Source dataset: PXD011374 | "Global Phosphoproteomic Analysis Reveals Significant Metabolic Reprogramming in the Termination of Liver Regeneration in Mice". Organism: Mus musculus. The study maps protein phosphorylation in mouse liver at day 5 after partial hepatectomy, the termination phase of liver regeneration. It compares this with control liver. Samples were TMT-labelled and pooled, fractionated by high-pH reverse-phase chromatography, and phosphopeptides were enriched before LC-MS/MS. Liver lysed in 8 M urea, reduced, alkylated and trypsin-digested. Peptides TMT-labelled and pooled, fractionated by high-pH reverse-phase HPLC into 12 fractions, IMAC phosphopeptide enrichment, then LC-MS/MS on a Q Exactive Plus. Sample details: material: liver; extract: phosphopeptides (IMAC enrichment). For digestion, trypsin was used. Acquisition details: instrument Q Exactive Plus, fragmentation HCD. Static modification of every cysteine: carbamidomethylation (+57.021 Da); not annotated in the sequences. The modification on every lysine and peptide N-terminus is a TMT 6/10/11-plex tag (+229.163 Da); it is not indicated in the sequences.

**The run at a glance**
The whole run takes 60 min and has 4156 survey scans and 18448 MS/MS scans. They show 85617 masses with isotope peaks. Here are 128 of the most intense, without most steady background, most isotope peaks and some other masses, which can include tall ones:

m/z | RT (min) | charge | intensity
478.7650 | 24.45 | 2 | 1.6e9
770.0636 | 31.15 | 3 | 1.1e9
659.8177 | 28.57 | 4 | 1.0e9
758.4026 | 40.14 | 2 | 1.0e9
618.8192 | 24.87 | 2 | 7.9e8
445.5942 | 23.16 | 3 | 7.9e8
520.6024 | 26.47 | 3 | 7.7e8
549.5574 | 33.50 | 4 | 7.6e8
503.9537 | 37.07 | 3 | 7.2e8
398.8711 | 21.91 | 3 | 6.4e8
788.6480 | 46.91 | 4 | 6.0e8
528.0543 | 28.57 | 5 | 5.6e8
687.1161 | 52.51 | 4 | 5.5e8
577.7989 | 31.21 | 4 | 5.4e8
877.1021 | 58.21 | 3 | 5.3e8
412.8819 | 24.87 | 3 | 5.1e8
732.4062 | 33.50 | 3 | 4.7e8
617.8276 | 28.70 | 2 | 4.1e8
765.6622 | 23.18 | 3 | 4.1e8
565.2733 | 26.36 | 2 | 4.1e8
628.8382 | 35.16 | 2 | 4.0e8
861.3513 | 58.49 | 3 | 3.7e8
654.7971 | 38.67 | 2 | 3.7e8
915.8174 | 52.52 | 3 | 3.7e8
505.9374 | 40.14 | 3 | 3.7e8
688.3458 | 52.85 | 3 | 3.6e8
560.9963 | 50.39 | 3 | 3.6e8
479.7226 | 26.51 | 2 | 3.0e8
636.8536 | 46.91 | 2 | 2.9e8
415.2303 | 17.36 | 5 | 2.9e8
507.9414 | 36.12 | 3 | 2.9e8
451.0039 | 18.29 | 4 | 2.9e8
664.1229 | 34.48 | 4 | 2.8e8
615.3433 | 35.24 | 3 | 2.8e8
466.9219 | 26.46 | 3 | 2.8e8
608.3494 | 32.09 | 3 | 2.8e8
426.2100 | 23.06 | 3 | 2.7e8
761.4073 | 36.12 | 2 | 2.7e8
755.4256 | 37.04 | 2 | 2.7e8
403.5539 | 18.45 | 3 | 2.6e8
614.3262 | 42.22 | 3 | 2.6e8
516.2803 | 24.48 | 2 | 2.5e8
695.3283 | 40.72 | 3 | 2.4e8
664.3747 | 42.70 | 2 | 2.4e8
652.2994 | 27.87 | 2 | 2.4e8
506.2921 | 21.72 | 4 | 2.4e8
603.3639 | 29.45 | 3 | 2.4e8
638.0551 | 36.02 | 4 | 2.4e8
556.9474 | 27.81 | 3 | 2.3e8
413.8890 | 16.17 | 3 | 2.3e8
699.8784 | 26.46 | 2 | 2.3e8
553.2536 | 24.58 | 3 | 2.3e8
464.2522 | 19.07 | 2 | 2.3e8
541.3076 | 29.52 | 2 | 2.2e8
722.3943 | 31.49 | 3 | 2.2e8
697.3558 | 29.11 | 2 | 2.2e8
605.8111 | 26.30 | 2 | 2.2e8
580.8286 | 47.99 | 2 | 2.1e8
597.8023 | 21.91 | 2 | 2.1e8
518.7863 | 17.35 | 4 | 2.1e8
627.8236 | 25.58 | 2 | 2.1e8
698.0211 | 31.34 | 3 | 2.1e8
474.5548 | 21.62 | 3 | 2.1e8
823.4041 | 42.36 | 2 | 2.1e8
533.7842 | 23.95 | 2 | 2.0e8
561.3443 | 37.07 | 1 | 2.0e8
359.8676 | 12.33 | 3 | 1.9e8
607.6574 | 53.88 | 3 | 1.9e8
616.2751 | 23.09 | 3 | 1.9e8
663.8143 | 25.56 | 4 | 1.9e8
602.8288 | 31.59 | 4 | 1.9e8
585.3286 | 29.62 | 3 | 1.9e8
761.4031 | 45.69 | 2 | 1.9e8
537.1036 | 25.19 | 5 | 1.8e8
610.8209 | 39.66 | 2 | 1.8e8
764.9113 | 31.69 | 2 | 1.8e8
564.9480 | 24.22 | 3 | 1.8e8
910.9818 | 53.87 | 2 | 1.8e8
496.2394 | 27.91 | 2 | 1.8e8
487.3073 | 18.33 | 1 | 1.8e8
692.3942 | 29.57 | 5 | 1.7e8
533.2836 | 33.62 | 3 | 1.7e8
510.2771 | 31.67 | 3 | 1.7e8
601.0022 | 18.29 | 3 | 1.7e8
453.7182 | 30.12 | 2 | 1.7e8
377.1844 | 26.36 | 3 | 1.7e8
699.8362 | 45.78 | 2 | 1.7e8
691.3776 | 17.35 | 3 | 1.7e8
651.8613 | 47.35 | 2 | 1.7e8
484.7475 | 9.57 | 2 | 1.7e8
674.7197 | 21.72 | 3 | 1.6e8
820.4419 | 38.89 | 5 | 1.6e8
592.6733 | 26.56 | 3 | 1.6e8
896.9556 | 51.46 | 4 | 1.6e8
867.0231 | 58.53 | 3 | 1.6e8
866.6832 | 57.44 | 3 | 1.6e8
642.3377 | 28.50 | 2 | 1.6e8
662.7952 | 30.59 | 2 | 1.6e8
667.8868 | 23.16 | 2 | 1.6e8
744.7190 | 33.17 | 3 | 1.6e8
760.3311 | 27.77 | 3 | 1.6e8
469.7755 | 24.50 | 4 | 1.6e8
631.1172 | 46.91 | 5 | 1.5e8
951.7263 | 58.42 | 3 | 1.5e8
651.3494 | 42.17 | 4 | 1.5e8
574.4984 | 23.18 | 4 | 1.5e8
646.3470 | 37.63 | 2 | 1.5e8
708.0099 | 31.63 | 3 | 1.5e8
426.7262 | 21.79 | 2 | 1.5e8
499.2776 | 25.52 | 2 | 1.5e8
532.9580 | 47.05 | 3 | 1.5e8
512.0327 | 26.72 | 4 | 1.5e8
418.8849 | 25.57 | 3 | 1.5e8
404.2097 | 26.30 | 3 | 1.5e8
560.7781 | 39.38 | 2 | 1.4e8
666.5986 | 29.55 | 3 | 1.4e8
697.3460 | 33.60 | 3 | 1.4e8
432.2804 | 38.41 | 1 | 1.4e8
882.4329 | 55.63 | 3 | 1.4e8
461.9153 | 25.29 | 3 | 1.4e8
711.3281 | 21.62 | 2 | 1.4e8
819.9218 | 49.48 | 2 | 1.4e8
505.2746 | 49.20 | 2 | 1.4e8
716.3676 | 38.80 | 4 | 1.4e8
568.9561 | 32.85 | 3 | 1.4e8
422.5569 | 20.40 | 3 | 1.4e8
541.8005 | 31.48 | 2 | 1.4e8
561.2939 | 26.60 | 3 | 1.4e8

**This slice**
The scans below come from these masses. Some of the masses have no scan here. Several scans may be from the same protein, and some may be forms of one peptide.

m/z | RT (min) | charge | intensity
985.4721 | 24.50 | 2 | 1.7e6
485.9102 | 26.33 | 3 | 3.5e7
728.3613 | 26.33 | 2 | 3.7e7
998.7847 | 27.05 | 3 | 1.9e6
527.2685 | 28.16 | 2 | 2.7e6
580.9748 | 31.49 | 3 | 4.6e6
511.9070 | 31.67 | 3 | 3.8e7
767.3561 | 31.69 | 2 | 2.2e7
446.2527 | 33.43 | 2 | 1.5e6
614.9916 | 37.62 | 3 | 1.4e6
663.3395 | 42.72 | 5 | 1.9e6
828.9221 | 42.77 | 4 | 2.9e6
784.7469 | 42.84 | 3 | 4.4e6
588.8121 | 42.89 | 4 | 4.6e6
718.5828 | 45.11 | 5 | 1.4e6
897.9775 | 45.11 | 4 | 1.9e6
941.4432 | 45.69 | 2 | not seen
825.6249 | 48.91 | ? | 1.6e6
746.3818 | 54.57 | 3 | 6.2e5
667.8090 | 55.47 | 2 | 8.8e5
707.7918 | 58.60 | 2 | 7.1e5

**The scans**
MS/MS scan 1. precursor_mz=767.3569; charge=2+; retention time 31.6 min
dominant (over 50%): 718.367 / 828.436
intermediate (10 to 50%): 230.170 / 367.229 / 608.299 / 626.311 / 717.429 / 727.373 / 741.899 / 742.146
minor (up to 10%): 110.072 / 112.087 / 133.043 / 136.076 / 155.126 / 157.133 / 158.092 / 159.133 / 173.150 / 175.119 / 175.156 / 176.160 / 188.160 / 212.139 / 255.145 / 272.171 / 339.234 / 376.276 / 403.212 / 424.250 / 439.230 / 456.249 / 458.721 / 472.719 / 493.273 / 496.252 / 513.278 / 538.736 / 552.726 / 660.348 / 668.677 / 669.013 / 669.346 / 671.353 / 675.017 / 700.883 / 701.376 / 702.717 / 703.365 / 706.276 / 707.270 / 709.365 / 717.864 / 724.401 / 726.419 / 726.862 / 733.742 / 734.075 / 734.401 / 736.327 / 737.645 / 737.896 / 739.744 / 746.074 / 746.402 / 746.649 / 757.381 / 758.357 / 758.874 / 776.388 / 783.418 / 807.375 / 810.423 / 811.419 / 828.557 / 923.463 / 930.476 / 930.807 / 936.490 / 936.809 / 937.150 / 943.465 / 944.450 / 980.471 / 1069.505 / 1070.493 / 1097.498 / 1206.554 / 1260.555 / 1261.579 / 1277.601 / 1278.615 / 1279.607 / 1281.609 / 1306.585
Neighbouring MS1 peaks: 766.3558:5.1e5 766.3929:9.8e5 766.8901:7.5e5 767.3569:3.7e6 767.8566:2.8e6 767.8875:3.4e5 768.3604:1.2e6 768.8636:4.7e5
Peptide call: HGS(ph)DPAFGPSPR
Assignment confidence: near certain, 99%
From: Protein FAM83H (Fam83h, Q148V8)
Annotated peaks: 175.12 [y1 +R], 272.17 [y2 +P], 513.28 [y5 +GPS], 660.35 [y6 +F], 828.44 [y8 +PA], 943.47 [y9 +D], 367.23 [b1 +H], 424.25 [b2 +G], 706.28 [b4 +S(ph)D], 158.09 [y1-NH3], 255.15 [y2-NH3], 439.23 [y4-NH3], 496.25 [y5-NH3], 810.42 [y8-H2O], 1069.51 [y11-H3PO4], 493.27 [b3-H3PO4], 608.30 [b4-H3PO4], 776.39 [b6-H3PO4], 923.46 [b7-H3PO4], 980.47 [b8-H3PO4], 339.23 [a1], 718.37 [precursor-H3PO4++], 758.36 [precursor-H2O++], 110.07 [Imm-H], 112.09 [Imm-R-NH3], 230.17 [cleaved tag]

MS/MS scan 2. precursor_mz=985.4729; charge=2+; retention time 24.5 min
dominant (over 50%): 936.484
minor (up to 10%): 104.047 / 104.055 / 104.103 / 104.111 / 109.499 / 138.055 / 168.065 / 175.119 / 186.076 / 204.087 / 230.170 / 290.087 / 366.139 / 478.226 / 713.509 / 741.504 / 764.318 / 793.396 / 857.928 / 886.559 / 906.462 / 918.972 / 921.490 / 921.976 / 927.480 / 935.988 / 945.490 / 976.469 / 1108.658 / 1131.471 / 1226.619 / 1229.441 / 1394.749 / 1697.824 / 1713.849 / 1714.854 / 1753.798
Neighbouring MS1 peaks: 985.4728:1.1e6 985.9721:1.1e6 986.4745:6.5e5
Peptide call: GPKPGS(ph)GSGGGDSSER
Assignment confidence: toss-up, 45%
Could also be: GPKPGSGS(ph)GGGDSSER (toss-up, 45%)
The fragments leave the site open.
From: Protein FAM83H (Fam83h, Q148V8)
Annotated peaks, taking the likeliest candidate: 175.12 [y1 +R], 478.23 [y4 +SSE], 764.32 [y8], 1229.44 [y13], 741.50 [b3 +GPK], 1131.47 [y13-H3PO4], 793.40 [y15-H3PO4++], 1108.66 [b8-H3PO4], 1394.75 [b12-H3PO4], 713.51 [a3], 936.48 [precursor-H3PO4++], 976.47 [precursor-H2O++], 230.17 [cleaved tag]

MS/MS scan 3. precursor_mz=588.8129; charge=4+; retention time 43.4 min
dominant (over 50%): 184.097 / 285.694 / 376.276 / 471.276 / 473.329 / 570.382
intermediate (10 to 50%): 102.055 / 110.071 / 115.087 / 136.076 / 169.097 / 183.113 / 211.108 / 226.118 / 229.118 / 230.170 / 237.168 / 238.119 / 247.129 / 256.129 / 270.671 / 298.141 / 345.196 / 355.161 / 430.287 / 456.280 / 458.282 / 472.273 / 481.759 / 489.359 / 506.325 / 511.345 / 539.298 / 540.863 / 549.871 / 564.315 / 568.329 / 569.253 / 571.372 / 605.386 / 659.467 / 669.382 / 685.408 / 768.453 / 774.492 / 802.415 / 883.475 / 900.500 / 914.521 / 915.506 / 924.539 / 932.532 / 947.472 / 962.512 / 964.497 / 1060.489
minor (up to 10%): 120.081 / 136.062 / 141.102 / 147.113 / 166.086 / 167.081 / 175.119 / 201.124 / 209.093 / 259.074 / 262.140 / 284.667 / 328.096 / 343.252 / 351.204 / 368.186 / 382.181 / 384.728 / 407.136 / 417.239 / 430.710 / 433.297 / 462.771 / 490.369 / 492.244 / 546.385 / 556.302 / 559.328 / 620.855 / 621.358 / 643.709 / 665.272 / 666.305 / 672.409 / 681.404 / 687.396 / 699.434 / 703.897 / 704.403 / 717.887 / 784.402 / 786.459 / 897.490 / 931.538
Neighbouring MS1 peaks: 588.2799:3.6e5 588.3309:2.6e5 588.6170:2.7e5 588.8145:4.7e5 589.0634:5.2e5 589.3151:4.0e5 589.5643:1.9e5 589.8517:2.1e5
Peptide call: SAT(ph)PPPAEPASLPQEPPK
Assignment confidence: likely, 75%
Could also be: S(ph)ATPPPAEPASLPQEPPK (long shot, 10%)
The fragments leave the site open.
From: Ras GTPase-activating protein-binding protein 2 (G3bp2, Q3U931)
Annotated peaks, taking the likeliest candidate: 376.28 [y1 +K], 473.33 [y2 +P], 237.17 [y2++], 570.38 [y3 +P], 285.69 [y3++], 924.54 [y6 +PQE], 462.77 [y6++], 569.25 [b3 +SAT(ph)], 666.31 [b4 +P], 1060.49 [b8], 471.28 [b3-H3PO4], 568.33 [b4-H3PO4], 962.51 [b8-H3PO4], 564.32 [precursor-H3PO4++++], 238.12 [int PAS-H2O], 256.13 [int PAS], 298.14 [int PAE], 355.16 [int PQE], 492.24 [int PPPAE], 102.06 [Imm-E], 230.17 [cleaved tag]

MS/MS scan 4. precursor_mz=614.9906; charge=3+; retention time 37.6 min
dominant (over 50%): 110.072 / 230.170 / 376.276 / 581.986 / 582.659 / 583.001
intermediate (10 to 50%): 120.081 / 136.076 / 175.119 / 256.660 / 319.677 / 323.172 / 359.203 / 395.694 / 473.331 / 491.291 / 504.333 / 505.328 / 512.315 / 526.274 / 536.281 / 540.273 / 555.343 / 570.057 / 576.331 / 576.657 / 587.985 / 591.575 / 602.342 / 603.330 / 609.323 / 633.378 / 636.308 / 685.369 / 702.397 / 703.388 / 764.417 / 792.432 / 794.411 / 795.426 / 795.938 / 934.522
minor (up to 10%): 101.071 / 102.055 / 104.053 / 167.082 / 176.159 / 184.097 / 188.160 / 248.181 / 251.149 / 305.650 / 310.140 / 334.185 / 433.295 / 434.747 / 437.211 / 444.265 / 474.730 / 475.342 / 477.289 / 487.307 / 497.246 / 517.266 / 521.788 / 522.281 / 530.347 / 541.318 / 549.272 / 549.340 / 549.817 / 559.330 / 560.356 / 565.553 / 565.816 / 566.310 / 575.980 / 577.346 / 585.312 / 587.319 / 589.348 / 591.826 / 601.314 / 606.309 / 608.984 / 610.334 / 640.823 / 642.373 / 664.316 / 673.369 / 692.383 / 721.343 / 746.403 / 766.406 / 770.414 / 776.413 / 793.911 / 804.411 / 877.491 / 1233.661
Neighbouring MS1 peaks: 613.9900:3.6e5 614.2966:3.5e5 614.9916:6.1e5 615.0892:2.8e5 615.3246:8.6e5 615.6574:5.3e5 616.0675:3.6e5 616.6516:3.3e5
Peptide call: RGS(ph)PTTGLMEQK
Assignment confidence: near certain, 99%
From: Protein FAM83H (Fam83h, Q148V8)
Annotated peaks: 376.28 [y1 +K], 504.33 [y2 +Q], 633.38 [y3 +E], 764.42 [y4 +M], 877.49 [y5 +L], 934.52 [y6 +G], 1233.66 [y9 +PTT], 305.65 [b3++ +RGS(ph)], 540.27 [b8++], 487.31 [y2-NH3], 746.40 [y4-H2O], 512.32 [b3-H3PO4], 256.66 [b3-H3PO4++], 395.69 [b5-H2O++], 434.75 [b7-H3PO4++], 474.73 [b7-H2O++], 491.29 [b8-H3PO4++], 685.37 [b11-H3PO4++], 608.98 [precursor-H2O+++], 609.32 [precursor-NH3+++], 101.07 [Imm-Q], 102.06 [Imm-E], 104.05 [Imm-M], 230.17 [cleaved tag]

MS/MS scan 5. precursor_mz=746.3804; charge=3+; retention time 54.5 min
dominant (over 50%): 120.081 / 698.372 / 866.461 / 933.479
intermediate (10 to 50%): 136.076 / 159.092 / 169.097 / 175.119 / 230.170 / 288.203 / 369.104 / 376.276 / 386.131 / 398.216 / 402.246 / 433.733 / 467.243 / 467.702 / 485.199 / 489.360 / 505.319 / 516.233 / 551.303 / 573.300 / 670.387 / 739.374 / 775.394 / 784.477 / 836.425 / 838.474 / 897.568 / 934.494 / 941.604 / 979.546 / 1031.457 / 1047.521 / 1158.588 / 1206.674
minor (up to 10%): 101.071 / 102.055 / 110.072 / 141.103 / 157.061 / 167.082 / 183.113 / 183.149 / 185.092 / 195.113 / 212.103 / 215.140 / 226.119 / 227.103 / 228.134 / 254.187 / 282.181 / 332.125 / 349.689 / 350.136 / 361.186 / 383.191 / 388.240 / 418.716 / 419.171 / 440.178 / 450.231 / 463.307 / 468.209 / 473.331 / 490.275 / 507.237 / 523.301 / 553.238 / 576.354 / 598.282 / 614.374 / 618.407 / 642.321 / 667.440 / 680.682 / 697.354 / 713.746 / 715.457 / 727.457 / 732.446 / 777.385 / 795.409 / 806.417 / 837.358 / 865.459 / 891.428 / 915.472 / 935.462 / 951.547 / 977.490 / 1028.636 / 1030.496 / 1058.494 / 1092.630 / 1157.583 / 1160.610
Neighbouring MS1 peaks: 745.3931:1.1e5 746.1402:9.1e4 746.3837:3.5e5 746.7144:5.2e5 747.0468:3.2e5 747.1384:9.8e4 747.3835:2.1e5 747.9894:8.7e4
Peptide call: GTYFPAILNPPPS(ph)PATER
Assignment confidence: near certain, 98%
From: Low-density lipoprotein receptor-related protein 6 (Lrp6, O88572)
Annotated peaks: 175.12 [y1 +R], 573.30 [y5], 837.36 [y7 +PS(ph)], 467.70 [y8++ +P], 1031.46 [y9 +P], 516.23 [y9++], 388.24 [b2 +GT], 551.30 [b3 +Y], 698.37 [b4 +F], 866.46 [b6 +PA], 979.55 [b7 +I], 1092.63 [b8 +L], 1206.67 [b9 +N], 642.32 [y6-H3PO4], 739.37 [y7-H3PO4], 836.43 [y8-H3PO4], 418.72 [y8-H3PO4++], 933.48 [y9-H3PO4], 467.24 [y9-H3PO4++], 1047.52 [y10-H3PO4], 1160.61 [y11-H3PO4], 951.55 [a7], 141.10 [int PA-CO], 169.10 [int PA], 195.11 [int PP], 212.10 [int NP], 228.13 [int LN], 282.18 [int PAI], 102.06 [Imm-E], 120.08 [Imm-F], 136.08 [Imm-Y], 230.17 [cleaved tag]

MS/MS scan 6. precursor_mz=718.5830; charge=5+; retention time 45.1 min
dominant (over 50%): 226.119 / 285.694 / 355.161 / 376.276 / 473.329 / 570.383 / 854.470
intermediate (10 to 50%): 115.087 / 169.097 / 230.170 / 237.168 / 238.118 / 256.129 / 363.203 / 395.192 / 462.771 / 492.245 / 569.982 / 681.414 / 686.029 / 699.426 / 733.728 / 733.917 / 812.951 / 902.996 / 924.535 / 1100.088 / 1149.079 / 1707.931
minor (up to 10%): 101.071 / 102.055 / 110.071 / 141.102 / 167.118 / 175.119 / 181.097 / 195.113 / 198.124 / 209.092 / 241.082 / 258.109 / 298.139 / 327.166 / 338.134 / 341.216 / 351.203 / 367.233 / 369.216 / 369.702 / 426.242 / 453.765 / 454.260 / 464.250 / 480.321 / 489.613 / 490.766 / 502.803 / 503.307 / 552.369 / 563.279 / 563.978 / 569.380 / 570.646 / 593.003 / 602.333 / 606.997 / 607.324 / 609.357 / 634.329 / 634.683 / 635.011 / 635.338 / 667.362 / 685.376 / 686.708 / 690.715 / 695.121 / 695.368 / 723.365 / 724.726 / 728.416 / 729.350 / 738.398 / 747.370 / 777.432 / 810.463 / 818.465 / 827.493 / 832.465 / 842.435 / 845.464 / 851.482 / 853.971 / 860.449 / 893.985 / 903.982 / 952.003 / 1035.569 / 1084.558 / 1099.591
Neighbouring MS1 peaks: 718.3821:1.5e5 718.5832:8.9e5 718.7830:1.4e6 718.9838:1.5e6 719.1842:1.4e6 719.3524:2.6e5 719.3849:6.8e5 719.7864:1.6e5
Peptide call: HLEELEEKSAT(ph)PPPAEPASLPQEPPK
Assignment confidence: near certain, 99%
From: Ras GTPase-activating protein-binding protein 2 (G3bp2, Q3U931)
Annotated peaks: 376.28 [y1 +K], 473.33 [y2 +P], 237.17 [y2++], 570.38 [y3 +P], 285.69 [y3++], 699.43 [y4 +E], 924.54 [y6 +PQ], 462.77 [y6++], 367.23 [b1 +H], 609.36 [b3 +LE], 738.40 [b4 +E], 369.70 [b4++], 851.48 [b5 +L], 426.24 [b5++], 490.77 [b6++ +E], 733.92 [b8++ +EK], 489.61 [b8+++], 777.43 [b9++ +S], 812.95 [b10++ +A], 1084.56 [b15++], 1149.08 [b16++ +E], 552.37 [y3-H2O], 681.41 [y4-H2O], 810.46 [y5-NH3], 453.77 [y6-H2O++], 454.26 [y6-NH3++], 1707.93 [b11-H3PO4], 854.47 [b11-H3PO4++], 903.00 [b12-H3PO4++], 1035.57 [b15-H3PO4++], 1100.09 [b16-H3PO4++], 141.10 [int PA-CO], 167.12 [int PP-CO], 169.10 [int PA], 195.11 [int PP], 198.12 [int PQ-CO], 226.12 [int PQ], 238.12 [int PAS-H2O], 256.13 [int PAS], 258.11 [int QE], 298.14 [int PAE], 355.16 [int PQE], 363.20 [int PPPA], 369.22 [int PASL], 395.19 [int PPAE], 492.25 [int PPPAE], 563.28 [int PPAEPA], 101.07 [Imm-Q], 102.06 [Imm-E], 110.07 [Imm-H], 230.17 [cleaved tag]

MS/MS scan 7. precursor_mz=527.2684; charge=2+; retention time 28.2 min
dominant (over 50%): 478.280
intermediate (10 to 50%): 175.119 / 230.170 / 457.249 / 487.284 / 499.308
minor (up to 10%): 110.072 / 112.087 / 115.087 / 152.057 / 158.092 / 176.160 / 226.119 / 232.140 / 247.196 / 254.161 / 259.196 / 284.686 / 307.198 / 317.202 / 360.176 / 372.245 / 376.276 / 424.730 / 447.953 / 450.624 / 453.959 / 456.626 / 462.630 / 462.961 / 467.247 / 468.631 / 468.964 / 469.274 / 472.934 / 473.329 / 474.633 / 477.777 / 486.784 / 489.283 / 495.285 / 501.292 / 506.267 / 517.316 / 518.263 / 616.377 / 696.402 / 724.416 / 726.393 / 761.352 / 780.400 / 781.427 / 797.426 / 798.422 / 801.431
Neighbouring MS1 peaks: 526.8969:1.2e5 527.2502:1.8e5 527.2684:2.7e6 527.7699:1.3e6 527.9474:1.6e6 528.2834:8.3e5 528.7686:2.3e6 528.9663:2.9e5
Peptide call: SLS(ph)PQGR
Assignment confidence: toss-up, 50%
Could also be: another sequence or form (toss-up, 50%)
From: Protein FAM83H (Fam83h, Q148V8), if the peptide is right
Annotated peaks: 175.12 [y1 +R], 232.14 [y2 +G], 457.25 [y4 +PQ], 317.20 [b1 +S], 158.09 [y1-NH3], 499.31 [b3-H3PO4], 724.42 [b5-H3PO4], 781.43 [b6-H3PO4], 478.28 [precursor-H3PO4++], 518.26 [precursor-H2O++], 226.12 [int PQ], 112.09 [Imm-R-NH3], 230.17 [cleaved tag]

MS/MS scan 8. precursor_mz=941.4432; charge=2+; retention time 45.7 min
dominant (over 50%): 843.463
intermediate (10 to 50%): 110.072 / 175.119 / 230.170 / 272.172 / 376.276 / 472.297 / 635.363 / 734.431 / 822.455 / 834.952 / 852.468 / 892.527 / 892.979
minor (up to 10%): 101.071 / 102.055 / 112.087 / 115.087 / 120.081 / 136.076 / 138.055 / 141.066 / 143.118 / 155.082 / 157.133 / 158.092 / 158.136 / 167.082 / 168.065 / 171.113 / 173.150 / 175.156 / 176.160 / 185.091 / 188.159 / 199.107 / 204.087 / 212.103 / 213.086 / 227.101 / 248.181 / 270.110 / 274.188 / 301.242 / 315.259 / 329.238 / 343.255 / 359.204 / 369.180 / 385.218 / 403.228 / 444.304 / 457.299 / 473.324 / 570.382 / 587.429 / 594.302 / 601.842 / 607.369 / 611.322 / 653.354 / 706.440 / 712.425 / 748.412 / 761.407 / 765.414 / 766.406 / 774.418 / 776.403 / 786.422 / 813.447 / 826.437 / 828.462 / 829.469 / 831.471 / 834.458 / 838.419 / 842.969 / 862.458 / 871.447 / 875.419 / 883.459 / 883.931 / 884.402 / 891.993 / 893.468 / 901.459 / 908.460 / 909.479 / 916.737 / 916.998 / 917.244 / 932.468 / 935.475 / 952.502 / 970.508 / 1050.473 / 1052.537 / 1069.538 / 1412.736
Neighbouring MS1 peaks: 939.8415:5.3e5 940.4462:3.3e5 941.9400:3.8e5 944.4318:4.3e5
Peptide call: LEYVPS(ph)S(ph)ASREVR
Assignment confidence: toss-up, 55%
Could also be: LEYVPS(ph)SAS(ph)REVR (toss-up, 40%)
The fragments leave the site open.
From: Protein FAM83H (Fam83h, Q148V8)
Annotated peaks, taking the likeliest candidate: 175.12 [y1 +R], 274.19 [y2 +V], 403.23 [y3 +E], 359.20 [y6++ +ASR], 884.40 [y7 +S(ph)], 343.26 [b1 +L], 472.30 [b2 +E], 635.36 [b3 +Y], 734.43 [b4 +V], 831.47 [b5 +P], 158.09 [y1-NH3], 385.22 [y3-H2O], 786.42 [y7-H3PO4], 1050.47 [y9-H3PO4], 315.26 [a1], 444.30 [a2], 607.37 [a3], 706.44 [a4], 102.06 [Imm-E], 112.09 [Imm-R-NH3], 136.08 [Imm-Y], 230.17 [cleaved tag]

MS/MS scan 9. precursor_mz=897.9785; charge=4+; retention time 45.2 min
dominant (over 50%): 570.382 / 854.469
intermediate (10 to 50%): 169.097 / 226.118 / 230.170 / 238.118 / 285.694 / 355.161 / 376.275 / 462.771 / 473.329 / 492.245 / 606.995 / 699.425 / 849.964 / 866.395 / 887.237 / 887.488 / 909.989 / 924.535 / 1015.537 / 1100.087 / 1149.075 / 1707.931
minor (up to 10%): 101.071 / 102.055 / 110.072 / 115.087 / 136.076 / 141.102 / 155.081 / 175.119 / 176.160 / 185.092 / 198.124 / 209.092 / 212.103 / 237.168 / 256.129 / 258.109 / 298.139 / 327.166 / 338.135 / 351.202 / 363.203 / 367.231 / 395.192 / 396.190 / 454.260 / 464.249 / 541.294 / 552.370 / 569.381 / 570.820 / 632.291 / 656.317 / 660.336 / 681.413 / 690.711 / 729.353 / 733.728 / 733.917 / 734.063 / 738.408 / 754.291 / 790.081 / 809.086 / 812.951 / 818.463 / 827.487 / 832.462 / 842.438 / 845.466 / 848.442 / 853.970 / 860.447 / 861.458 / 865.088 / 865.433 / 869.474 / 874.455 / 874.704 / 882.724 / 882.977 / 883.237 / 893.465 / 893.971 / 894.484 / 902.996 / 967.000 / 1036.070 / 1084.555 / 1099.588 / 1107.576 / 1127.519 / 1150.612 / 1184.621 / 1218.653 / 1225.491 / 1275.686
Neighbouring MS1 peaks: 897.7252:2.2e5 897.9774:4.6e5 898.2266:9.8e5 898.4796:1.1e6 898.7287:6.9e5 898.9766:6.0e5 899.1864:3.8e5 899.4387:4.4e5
Same neutral mass as scan 6, at another charge and at about the same time. Shared peaks include scan 6's y1, y2, y2++, y3, y3++, y4, y6 and y6++.
Peptide call: HLEELEEKSAT(ph)PPPAEPASLPQEPPK
Assignment confidence: very likely, 95%
From: Ras GTPase-activating protein-binding protein 2 (G3bp2, Q3U931)
Annotated peaks: 376.28 [y1 +K], 473.33 [y2 +P], 237.17 [y2++], 570.38 [y3 +P], 285.69 [y3++], 699.43 [y4 +E], 827.49 [y5 +Q], 924.54 [y6 +P], 462.77 [y6++], 367.23 [b1 +H], 733.92 [b8++], 812.95 [b10++ +SA], 1084.56 [b15++], 1149.08 [b16++ +E], 552.37 [y3-H2O], 681.41 [y4-H2O], 454.26 [y6-NH3++], 1707.93 [b11-H3PO4], 854.47 [b11-H3PO4++], 903.00 [b12-H3PO4++], 1100.09 [b16-H3PO4++], 893.47 [precursor-H2O++++], 141.10 [int PA-CO], 169.10 [int PA], 198.12 [int PQ-CO], 226.12 [int PQ], 238.12 [int PAS-H2O], 256.13 [int PAS], 258.11 [int QE], 298.14 [int PAE], 355.16 [int PQE], 363.20 [int PPPA], 395.19 [int PPAE], 492.25 [int PPPAE], 101.07 [Imm-Q], 102.06 [Imm-E], 110.07 [Imm-H], 230.17 [cleaved tag]

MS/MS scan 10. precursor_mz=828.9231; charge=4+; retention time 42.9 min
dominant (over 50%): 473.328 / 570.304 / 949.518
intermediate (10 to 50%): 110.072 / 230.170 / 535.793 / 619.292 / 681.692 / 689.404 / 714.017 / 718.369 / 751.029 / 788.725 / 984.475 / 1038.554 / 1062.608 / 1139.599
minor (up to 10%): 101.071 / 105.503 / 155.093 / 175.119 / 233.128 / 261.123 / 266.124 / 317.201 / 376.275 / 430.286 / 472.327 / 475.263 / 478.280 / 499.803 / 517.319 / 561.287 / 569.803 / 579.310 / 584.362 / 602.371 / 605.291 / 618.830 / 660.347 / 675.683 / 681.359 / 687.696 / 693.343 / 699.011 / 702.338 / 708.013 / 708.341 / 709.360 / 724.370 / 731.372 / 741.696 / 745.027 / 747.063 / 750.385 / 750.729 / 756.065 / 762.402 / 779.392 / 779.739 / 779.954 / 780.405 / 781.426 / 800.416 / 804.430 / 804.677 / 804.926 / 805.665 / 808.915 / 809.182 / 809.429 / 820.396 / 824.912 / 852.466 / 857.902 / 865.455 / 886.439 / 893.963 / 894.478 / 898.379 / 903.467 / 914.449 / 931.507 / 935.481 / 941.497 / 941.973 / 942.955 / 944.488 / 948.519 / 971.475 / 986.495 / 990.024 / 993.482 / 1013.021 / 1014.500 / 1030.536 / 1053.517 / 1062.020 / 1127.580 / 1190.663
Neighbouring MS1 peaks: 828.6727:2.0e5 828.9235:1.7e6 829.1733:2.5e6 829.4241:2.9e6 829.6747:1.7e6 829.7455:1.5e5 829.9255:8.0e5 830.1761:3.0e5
Peptide call: SLSPQGRDS(ph)PPPEGLGTHQLPYSEPK
Assignment confidence: near certain, 99%
From: Protein FAM83H (Fam83h, Q148V8)
Annotated peaks: 376.28 [y1 +K], 473.33 [y2 +P], 602.37 [y3 +E], 689.40 [y4 +S], 852.47 [y5 +Y], 949.52 [y6 +P], 475.26 [y6++], 1062.61 [y7 +L], 1190.66 [y8 +Q], 941.50 [y15++], 990.02 [y16++ +P], 660.35 [y16+++], 1038.55 [y17++ +P], 317.20 [b1 +S], 430.29 [b2 +L], 517.32 [b3 +S], 478.28 [b7++], 535.79 [b8++ +D], 619.29 [b9++ +S(ph)], 857.90 [b14++], 914.45 [b15++ +L], 942.96 [b16++ +G], 993.48 [b17++ +T], 708.34 [b18+++ +H], 751.03 [b19+++ +Q], 788.73 [b20+++ +L], 584.36 [y3-H2O], 931.51 [y6-H2O], 1139.60 [b9-H3PO4], 570.30 [b9-H3PO4++], 618.83 [b10-H3PO4++], 780.41 [b13-H3PO4++], 808.92 [b14-H3PO4++], 865.46 [b15-H3PO4++], 893.96 [b16-H3PO4++], 944.49 [b17-H3PO4++], 984.48 [b17-H2O++], 1013.02 [b18-H3PO4++], 804.43 [precursor-H3PO4++++], 233.13 [int PY-CO], 261.12 [int PY], 266.12 [int HQ], 101.07 [Imm-Q], 110.07 [Imm-H], 230.17 [cleaved tag], 804.68 [precursor-H3PO4++++ isotope], 804.93 [precursor-H3PO4++++ 2nd isotope]

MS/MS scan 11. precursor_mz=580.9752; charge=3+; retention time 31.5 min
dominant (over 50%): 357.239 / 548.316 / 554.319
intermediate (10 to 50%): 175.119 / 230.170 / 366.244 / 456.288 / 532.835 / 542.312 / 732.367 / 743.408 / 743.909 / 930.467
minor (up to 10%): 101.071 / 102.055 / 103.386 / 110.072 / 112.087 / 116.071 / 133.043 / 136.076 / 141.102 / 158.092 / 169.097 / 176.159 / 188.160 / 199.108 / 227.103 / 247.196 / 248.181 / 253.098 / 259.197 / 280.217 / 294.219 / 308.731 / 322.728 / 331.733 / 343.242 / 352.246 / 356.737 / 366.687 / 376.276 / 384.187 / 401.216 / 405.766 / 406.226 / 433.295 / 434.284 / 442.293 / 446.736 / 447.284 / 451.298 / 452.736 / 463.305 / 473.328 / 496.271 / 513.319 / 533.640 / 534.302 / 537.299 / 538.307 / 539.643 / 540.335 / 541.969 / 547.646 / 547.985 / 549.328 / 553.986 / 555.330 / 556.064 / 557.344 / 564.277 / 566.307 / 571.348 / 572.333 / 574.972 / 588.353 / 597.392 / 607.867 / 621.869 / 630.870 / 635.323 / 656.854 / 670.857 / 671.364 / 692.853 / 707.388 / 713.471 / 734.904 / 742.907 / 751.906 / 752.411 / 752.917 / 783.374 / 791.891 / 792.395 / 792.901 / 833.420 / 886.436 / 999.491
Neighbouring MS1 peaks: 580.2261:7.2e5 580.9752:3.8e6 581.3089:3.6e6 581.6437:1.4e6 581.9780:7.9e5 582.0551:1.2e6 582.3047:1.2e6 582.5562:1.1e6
Peptide call: KGS(ph)PTPAYPER
Assignment confidence: near certain, 99%
From: Protein FAM83H (Fam83h, Q148V8)
Annotated peaks: 175.12 [y1 +R], 401.22 [y3 +PE], 564.28 [y4 +Y], 635.32 [y5 +A], 732.37 [y6 +P], 366.69 [y6++], 833.42 [y7 +T], 930.47 [y8 +P], 294.22 [b1++ +K], 322.73 [b2++ +G], 406.23 [b3++ +S(ph)], 670.86 [b8++], 158.09 [y1-NH3], 384.19 [y3-NH3], 999.49 [y9-H3PO4], 713.47 [b3-H3PO4], 357.24 [b3-H3PO4++], 405.77 [b4-H3PO4++], 456.29 [b5-H3PO4++], 496.27 [b5-H2O++], 540.34 [b7-H3PO4++], 621.87 [b8-H3PO4++], 734.90 [b10-H3PO4++], 548.32 [precursor-H3PO4+++], 574.97 [precursor-H2O+++], 141.10 [int PA-CO], 169.10 [int PA], 199.11 [int PT], 227.10 [int PE], 102.06 [Imm-E], 112.09 [Imm-R-NH3], 136.08 [Imm-Y], 230.17 [cleaved tag], 671.36 [b8++ isotope]

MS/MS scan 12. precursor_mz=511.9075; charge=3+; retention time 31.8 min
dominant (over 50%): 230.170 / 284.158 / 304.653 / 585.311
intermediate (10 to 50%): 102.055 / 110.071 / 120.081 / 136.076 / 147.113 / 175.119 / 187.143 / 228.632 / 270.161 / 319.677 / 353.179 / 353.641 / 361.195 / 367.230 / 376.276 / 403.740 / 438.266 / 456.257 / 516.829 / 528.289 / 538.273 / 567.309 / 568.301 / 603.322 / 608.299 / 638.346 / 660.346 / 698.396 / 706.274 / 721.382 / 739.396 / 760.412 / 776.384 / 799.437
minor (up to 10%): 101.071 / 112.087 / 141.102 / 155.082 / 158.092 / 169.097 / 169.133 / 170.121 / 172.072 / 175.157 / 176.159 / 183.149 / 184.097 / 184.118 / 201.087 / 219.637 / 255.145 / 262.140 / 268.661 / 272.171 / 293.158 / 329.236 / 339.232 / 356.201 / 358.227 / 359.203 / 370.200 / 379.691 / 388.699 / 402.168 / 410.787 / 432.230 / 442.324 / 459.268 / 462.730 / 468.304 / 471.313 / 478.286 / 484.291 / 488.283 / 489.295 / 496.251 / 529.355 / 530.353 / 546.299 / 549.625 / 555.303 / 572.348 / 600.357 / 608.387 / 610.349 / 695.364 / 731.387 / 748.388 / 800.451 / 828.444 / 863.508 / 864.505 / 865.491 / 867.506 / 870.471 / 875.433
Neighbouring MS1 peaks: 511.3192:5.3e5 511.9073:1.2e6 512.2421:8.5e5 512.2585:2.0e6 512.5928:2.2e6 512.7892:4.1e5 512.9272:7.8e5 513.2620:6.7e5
Same neutral mass as scan 1, at another charge and at about the same time. Recurring here: that scan's b1, b4, y1, y2 and y6.
Peptide call: HGS(ph)DPAFGPSPR
Assignment confidence: near certain, 99%
From: Protein FAM83H (Fam83h, Q148V8)
Annotated peaks: 175.12 [y1 +R], 272.17 [y2 +P], 359.20 [y3 +S], 456.26 [y4 +P], 228.63 [y4++], 660.35 [y6 +FG], 731.39 [y7 +A], 367.23 [b1 +H], 184.12 [b1++], 706.27 [b4 +GS(ph)D], 353.64 [b4++], 402.17 [b5++ +P], 158.09 [y1-NH3], 255.15 [y2-NH3], 496.25 [y5-NH3], 608.30 [b4-H3PO4], 304.65 [b4-H3PO4++], 353.18 [b5-H3PO4++], 776.38 [b6-H3PO4], 388.70 [b6-H3PO4++], 339.23 [a1], 110.07 [Imm-H], 112.09 [Imm-R-NH3], 120.08 [Imm-F], 230.17 [cleaved tag]

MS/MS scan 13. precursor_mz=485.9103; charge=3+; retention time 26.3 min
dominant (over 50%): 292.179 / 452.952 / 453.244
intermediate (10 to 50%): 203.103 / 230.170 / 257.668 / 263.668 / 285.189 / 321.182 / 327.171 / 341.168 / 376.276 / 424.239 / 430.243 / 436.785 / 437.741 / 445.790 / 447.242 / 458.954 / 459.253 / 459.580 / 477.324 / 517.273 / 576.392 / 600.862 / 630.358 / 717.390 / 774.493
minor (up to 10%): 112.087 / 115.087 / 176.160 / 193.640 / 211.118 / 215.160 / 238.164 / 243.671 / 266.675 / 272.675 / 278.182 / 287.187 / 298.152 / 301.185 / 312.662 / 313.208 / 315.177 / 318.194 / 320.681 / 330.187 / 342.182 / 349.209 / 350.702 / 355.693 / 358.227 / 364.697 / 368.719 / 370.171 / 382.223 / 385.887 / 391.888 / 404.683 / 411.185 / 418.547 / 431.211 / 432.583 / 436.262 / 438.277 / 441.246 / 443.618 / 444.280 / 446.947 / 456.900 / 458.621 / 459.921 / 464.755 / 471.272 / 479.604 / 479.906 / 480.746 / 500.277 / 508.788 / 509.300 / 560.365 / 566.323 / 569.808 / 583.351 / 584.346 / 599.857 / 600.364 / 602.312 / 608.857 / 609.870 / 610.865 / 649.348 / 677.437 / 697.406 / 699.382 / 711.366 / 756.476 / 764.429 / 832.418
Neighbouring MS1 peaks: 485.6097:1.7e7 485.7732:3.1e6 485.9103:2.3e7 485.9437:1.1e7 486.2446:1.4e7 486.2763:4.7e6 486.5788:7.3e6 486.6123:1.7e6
Peptide call: RAS(ph)DSLSARPS
Assignment confidence: near certain, 99%
From: Phospholipid-transporting ATPase 11C (Atp11c, Q9QZW0)
Annotated peaks: 203.10 [y2 +PS], 430.24 [y4 +AR], 517.27 [y5 +S], 630.36 [y6 +L], 717.39 [y7 +S], 832.42 [y8 +D], 193.64 [b1++ +R], 370.17 [b4++ +AS(ph)D], 699.38 [y7-H2O], 263.67 [b3-H3PO4++], 321.18 [b4-H3PO4++], 364.70 [b5-H3PO4++], 404.68 [b5-H2O++], 464.76 [b7-H3PO4++], 500.28 [b8-H3PO4++], 479.91 [precursor-H2O+++], 315.18 [int SAR], 112.09 [Imm-R-NH3], 230.17 [cleaved tag]

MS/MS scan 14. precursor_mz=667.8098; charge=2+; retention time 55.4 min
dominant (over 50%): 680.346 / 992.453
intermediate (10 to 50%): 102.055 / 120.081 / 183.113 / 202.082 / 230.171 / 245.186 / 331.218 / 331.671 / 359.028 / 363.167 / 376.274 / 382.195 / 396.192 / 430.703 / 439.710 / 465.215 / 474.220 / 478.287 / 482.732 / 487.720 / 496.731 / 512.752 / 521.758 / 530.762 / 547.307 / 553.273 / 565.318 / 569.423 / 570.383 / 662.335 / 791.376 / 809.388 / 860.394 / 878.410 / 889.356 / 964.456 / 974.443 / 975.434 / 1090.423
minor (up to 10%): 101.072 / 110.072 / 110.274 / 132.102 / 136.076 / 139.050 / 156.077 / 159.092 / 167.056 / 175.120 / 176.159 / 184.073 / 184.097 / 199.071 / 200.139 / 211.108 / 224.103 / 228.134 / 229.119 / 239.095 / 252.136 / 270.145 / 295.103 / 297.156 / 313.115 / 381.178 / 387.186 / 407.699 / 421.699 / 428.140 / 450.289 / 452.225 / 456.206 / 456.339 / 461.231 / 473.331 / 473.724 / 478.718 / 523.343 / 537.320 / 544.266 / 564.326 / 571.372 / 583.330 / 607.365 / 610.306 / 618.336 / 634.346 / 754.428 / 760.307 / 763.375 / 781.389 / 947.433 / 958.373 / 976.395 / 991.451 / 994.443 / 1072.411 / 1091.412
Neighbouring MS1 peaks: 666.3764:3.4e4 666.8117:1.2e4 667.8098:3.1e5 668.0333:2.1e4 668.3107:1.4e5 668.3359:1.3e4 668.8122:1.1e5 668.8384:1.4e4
Peptide call: TFS(ph)DESNIL
Assignment confidence: very likely, 85%
Could also be: TFSDES(ph)NIL (long shot, 10%)
The fragments leave the site open.
From: Phospholipid-transporting ATPase 11C (Atp11c, Q9QZW0)
Annotated peaks, taking the likeliest candidate: 132.10 [y1 +L], 245.19 [y2 +I], 331.22 [b1 +T], 478.29 [b2 +F], 760.31 [b4 +S(ph)D], 889.36 [b5 +E], 976.40 [b6 +S], 1090.42 [b7 +N], 547.31 [b3-H3PO4], 662.34 [b4-H3PO4], 791.38 [b5-H3PO4], 878.41 [b6-H3PO4], 958.37 [b6-H2O], 992.45 [b7-H3PO4], 1072.41 [b7-H2O], 450.29 [a2], 102.06 [Imm-E], 120.08 [Imm-F], 230.17 [cleaved tag]

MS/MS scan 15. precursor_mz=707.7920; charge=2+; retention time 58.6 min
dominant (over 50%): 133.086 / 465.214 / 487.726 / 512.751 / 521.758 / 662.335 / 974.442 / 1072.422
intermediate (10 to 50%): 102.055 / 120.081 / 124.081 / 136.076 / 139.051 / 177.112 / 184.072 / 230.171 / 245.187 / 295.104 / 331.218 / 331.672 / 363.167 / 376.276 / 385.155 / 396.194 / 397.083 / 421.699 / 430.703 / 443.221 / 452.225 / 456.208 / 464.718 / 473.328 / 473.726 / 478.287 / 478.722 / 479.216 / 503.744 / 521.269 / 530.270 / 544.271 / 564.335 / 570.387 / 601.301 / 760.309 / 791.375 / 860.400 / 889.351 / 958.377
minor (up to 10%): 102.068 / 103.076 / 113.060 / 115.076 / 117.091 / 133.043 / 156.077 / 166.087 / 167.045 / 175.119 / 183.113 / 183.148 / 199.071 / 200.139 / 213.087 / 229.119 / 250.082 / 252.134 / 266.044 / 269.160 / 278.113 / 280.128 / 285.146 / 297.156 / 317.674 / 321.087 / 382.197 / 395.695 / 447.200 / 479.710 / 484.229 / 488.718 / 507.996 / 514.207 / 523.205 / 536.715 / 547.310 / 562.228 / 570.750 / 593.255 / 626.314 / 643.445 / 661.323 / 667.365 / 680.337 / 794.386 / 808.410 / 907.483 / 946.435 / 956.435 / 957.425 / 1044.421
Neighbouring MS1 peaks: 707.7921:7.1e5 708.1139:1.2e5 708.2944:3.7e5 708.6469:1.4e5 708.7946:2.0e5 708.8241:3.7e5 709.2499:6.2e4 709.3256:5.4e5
Against scan 14, this peptide measures about 79.96 Da heavier. Recurring here: that scan's b1, b2, b4, b5 and y2.
Peptide call: TFS(ph)DES(ph)NIL
Assignment confidence: near certain, 99%
From: Phospholipid-transporting ATPase 11C (Atp11c, Q9QZW0)
Annotated peaks: 245.19 [y2 +IL], 331.22 [b1 +T], 478.29 [b2 +F], 760.31 [b4 +S(ph)D], 889.35 [b5 +E], 547.31 [b3-H3PO4], 662.34 [b4-H3PO4], 791.38 [b5-H3PO4], 958.38 [b6-H3PO4], 1072.42 [b7-H3PO4], 102.06 [Imm-E], 120.08 [Imm-F], 230.17 [cleaved tag]

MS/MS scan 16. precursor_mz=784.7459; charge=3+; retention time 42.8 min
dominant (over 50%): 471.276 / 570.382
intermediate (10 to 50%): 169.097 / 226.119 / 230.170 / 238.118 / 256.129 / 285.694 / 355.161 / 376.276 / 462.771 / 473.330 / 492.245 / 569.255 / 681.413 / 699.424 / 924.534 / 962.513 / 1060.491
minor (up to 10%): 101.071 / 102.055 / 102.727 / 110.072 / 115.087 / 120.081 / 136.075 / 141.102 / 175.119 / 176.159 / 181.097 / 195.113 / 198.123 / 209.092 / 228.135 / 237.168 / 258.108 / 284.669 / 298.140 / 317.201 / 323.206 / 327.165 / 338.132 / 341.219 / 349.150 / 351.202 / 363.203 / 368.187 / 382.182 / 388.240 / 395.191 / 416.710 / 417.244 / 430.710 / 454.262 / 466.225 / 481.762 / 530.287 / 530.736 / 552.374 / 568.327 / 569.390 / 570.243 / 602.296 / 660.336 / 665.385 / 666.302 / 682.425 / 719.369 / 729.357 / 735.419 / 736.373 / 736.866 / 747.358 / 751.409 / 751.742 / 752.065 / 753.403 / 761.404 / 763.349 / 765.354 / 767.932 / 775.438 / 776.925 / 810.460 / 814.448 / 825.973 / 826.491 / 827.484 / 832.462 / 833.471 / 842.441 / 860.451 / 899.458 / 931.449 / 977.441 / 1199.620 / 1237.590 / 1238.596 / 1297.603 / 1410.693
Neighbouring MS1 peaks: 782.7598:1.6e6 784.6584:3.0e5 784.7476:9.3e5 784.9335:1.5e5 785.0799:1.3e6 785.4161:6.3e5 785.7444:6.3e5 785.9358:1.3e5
Compared with scan 6, the neutral mass is about 1236.66 Da lighter. The peaks in common include scan 6's y1, y2, y2++, y3, y3++, y4, y6 and y6++.
Peptide call: SAT(ph)PPPAEPASLPQEPPK
Assignment confidence: near certain, 99%
From: Ras GTPase-activating protein-binding protein 2 (G3bp2, Q3U931)
Annotated peaks: 376.28 [y1 +K], 473.33 [y2 +P], 237.17 [y2++], 570.38 [y3 +P], 285.69 [y3++], 699.42 [y4 +E], 827.48 [y5 +Q], 924.53 [y6 +P], 462.77 [y6++], 317.20 [b1 +S], 388.24 [b2 +A], 569.26 [b3 +T(ph)], 666.30 [b4 +P], 931.45 [b7 +PPA], 1060.49 [b8 +E], 552.37 [y3-H2O], 681.41 [y4-H2O], 810.46 [y5-NH3], 454.26 [y6-NH3++], 471.28 [b3-H3PO4], 568.33 [b4-H3PO4], 665.39 [b5-H3PO4], 833.47 [b7-H3PO4], 962.51 [b8-H3PO4], 1297.60 [b11-H2O], 1410.69 [b12-H2O], 141.10 [int PA-CO], 169.10 [int PA], 195.11 [int PP], 198.12 [int PQ-CO], 226.12 [int PQ], 238.12 [int PAS-H2O], 256.13 [int PAS], 258.11 [int QE], 298.14 [int PAE], 355.16 [int PQE], 363.20 [int PPPA], 395.19 [int PPAE], 492.25 [int PPPAE], 101.07 [Imm-Q], 102.06 [Imm-E], 230.17 [cleaved tag]

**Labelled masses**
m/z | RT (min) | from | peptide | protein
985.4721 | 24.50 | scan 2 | GPKPGS(ph)GSGGGDSSER (site uncertain) | Fam83h
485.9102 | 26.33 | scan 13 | RAS(ph)DSLSARPS | Atp11c
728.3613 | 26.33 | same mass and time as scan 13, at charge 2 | RAS(ph)DSLSARPS | Atp11c
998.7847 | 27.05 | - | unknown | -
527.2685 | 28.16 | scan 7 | SLS(ph)PQGR (uncertain) | Fam83h, if the peptide is right
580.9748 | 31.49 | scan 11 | KGS(ph)PTPAYPER | Fam83h
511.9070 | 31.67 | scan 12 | HGS(ph)DPAFGPSPR | Fam83h
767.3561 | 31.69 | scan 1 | HGS(ph)DPAFGPSPR | Fam83h
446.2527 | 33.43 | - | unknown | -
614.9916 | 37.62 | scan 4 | RGS(ph)PTTGLMEQK | Fam83h
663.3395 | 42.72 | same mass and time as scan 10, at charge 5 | SLSPQGRDS(ph)PPPEGLGTHQLPYSEPK | Fam83h
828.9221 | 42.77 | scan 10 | SLSPQGRDS(ph)PPPEGLGTHQLPYSEPK | Fam83h
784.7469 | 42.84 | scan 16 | SAT(ph)PPPAEPASLPQEPPK | G3bp2
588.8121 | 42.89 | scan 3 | SAT(ph)PPPAEPASLPQEPPK (site uncertain) | G3bp2
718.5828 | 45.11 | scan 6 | HLEELEEKSAT(ph)PPPAEPASLPQEPPK | G3bp2
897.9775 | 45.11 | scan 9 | HLEELEEKSAT(ph)PPPAEPASLPQEPPK | G3bp2
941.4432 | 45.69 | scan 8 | LEYVPS(ph)S(ph)ASREVR (site uncertain) | Fam83h
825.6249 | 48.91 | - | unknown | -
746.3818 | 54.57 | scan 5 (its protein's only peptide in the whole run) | GTYFPAILNPPPS(ph)PATER | Lrp6 (rests on one peptide)
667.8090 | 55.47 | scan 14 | TFS(ph)DESNIL (site uncertain) | Atp11c
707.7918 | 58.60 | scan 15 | TFS(ph)DES(ph)NIL | Atp11c

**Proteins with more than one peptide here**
- Scans 1, 2, 4, 8, 10, 11 and 12: 6 peptides of Protein FAM83H (Fam83h, Q148V8). These scans cover residues 507-531, 632-647, 833-858, 869-879 and 924-935 of its 1209 residues. Scan 7 may belong here too.
- Scans 3, 6, 9 and 16: 2 peptides of Ras GTPase-activating protein-binding protein 2 (G3bp2, Q3U931). These scans cover residues 217-242 of its 448 residues.
- Scans 13, 14 and 15: 2 peptides of Phospholipid-transporting ATPase 11C (Atp11c, Q9QZW0). These scans cover residues 1103-1113 and 1121-1129 of its 1129 residues.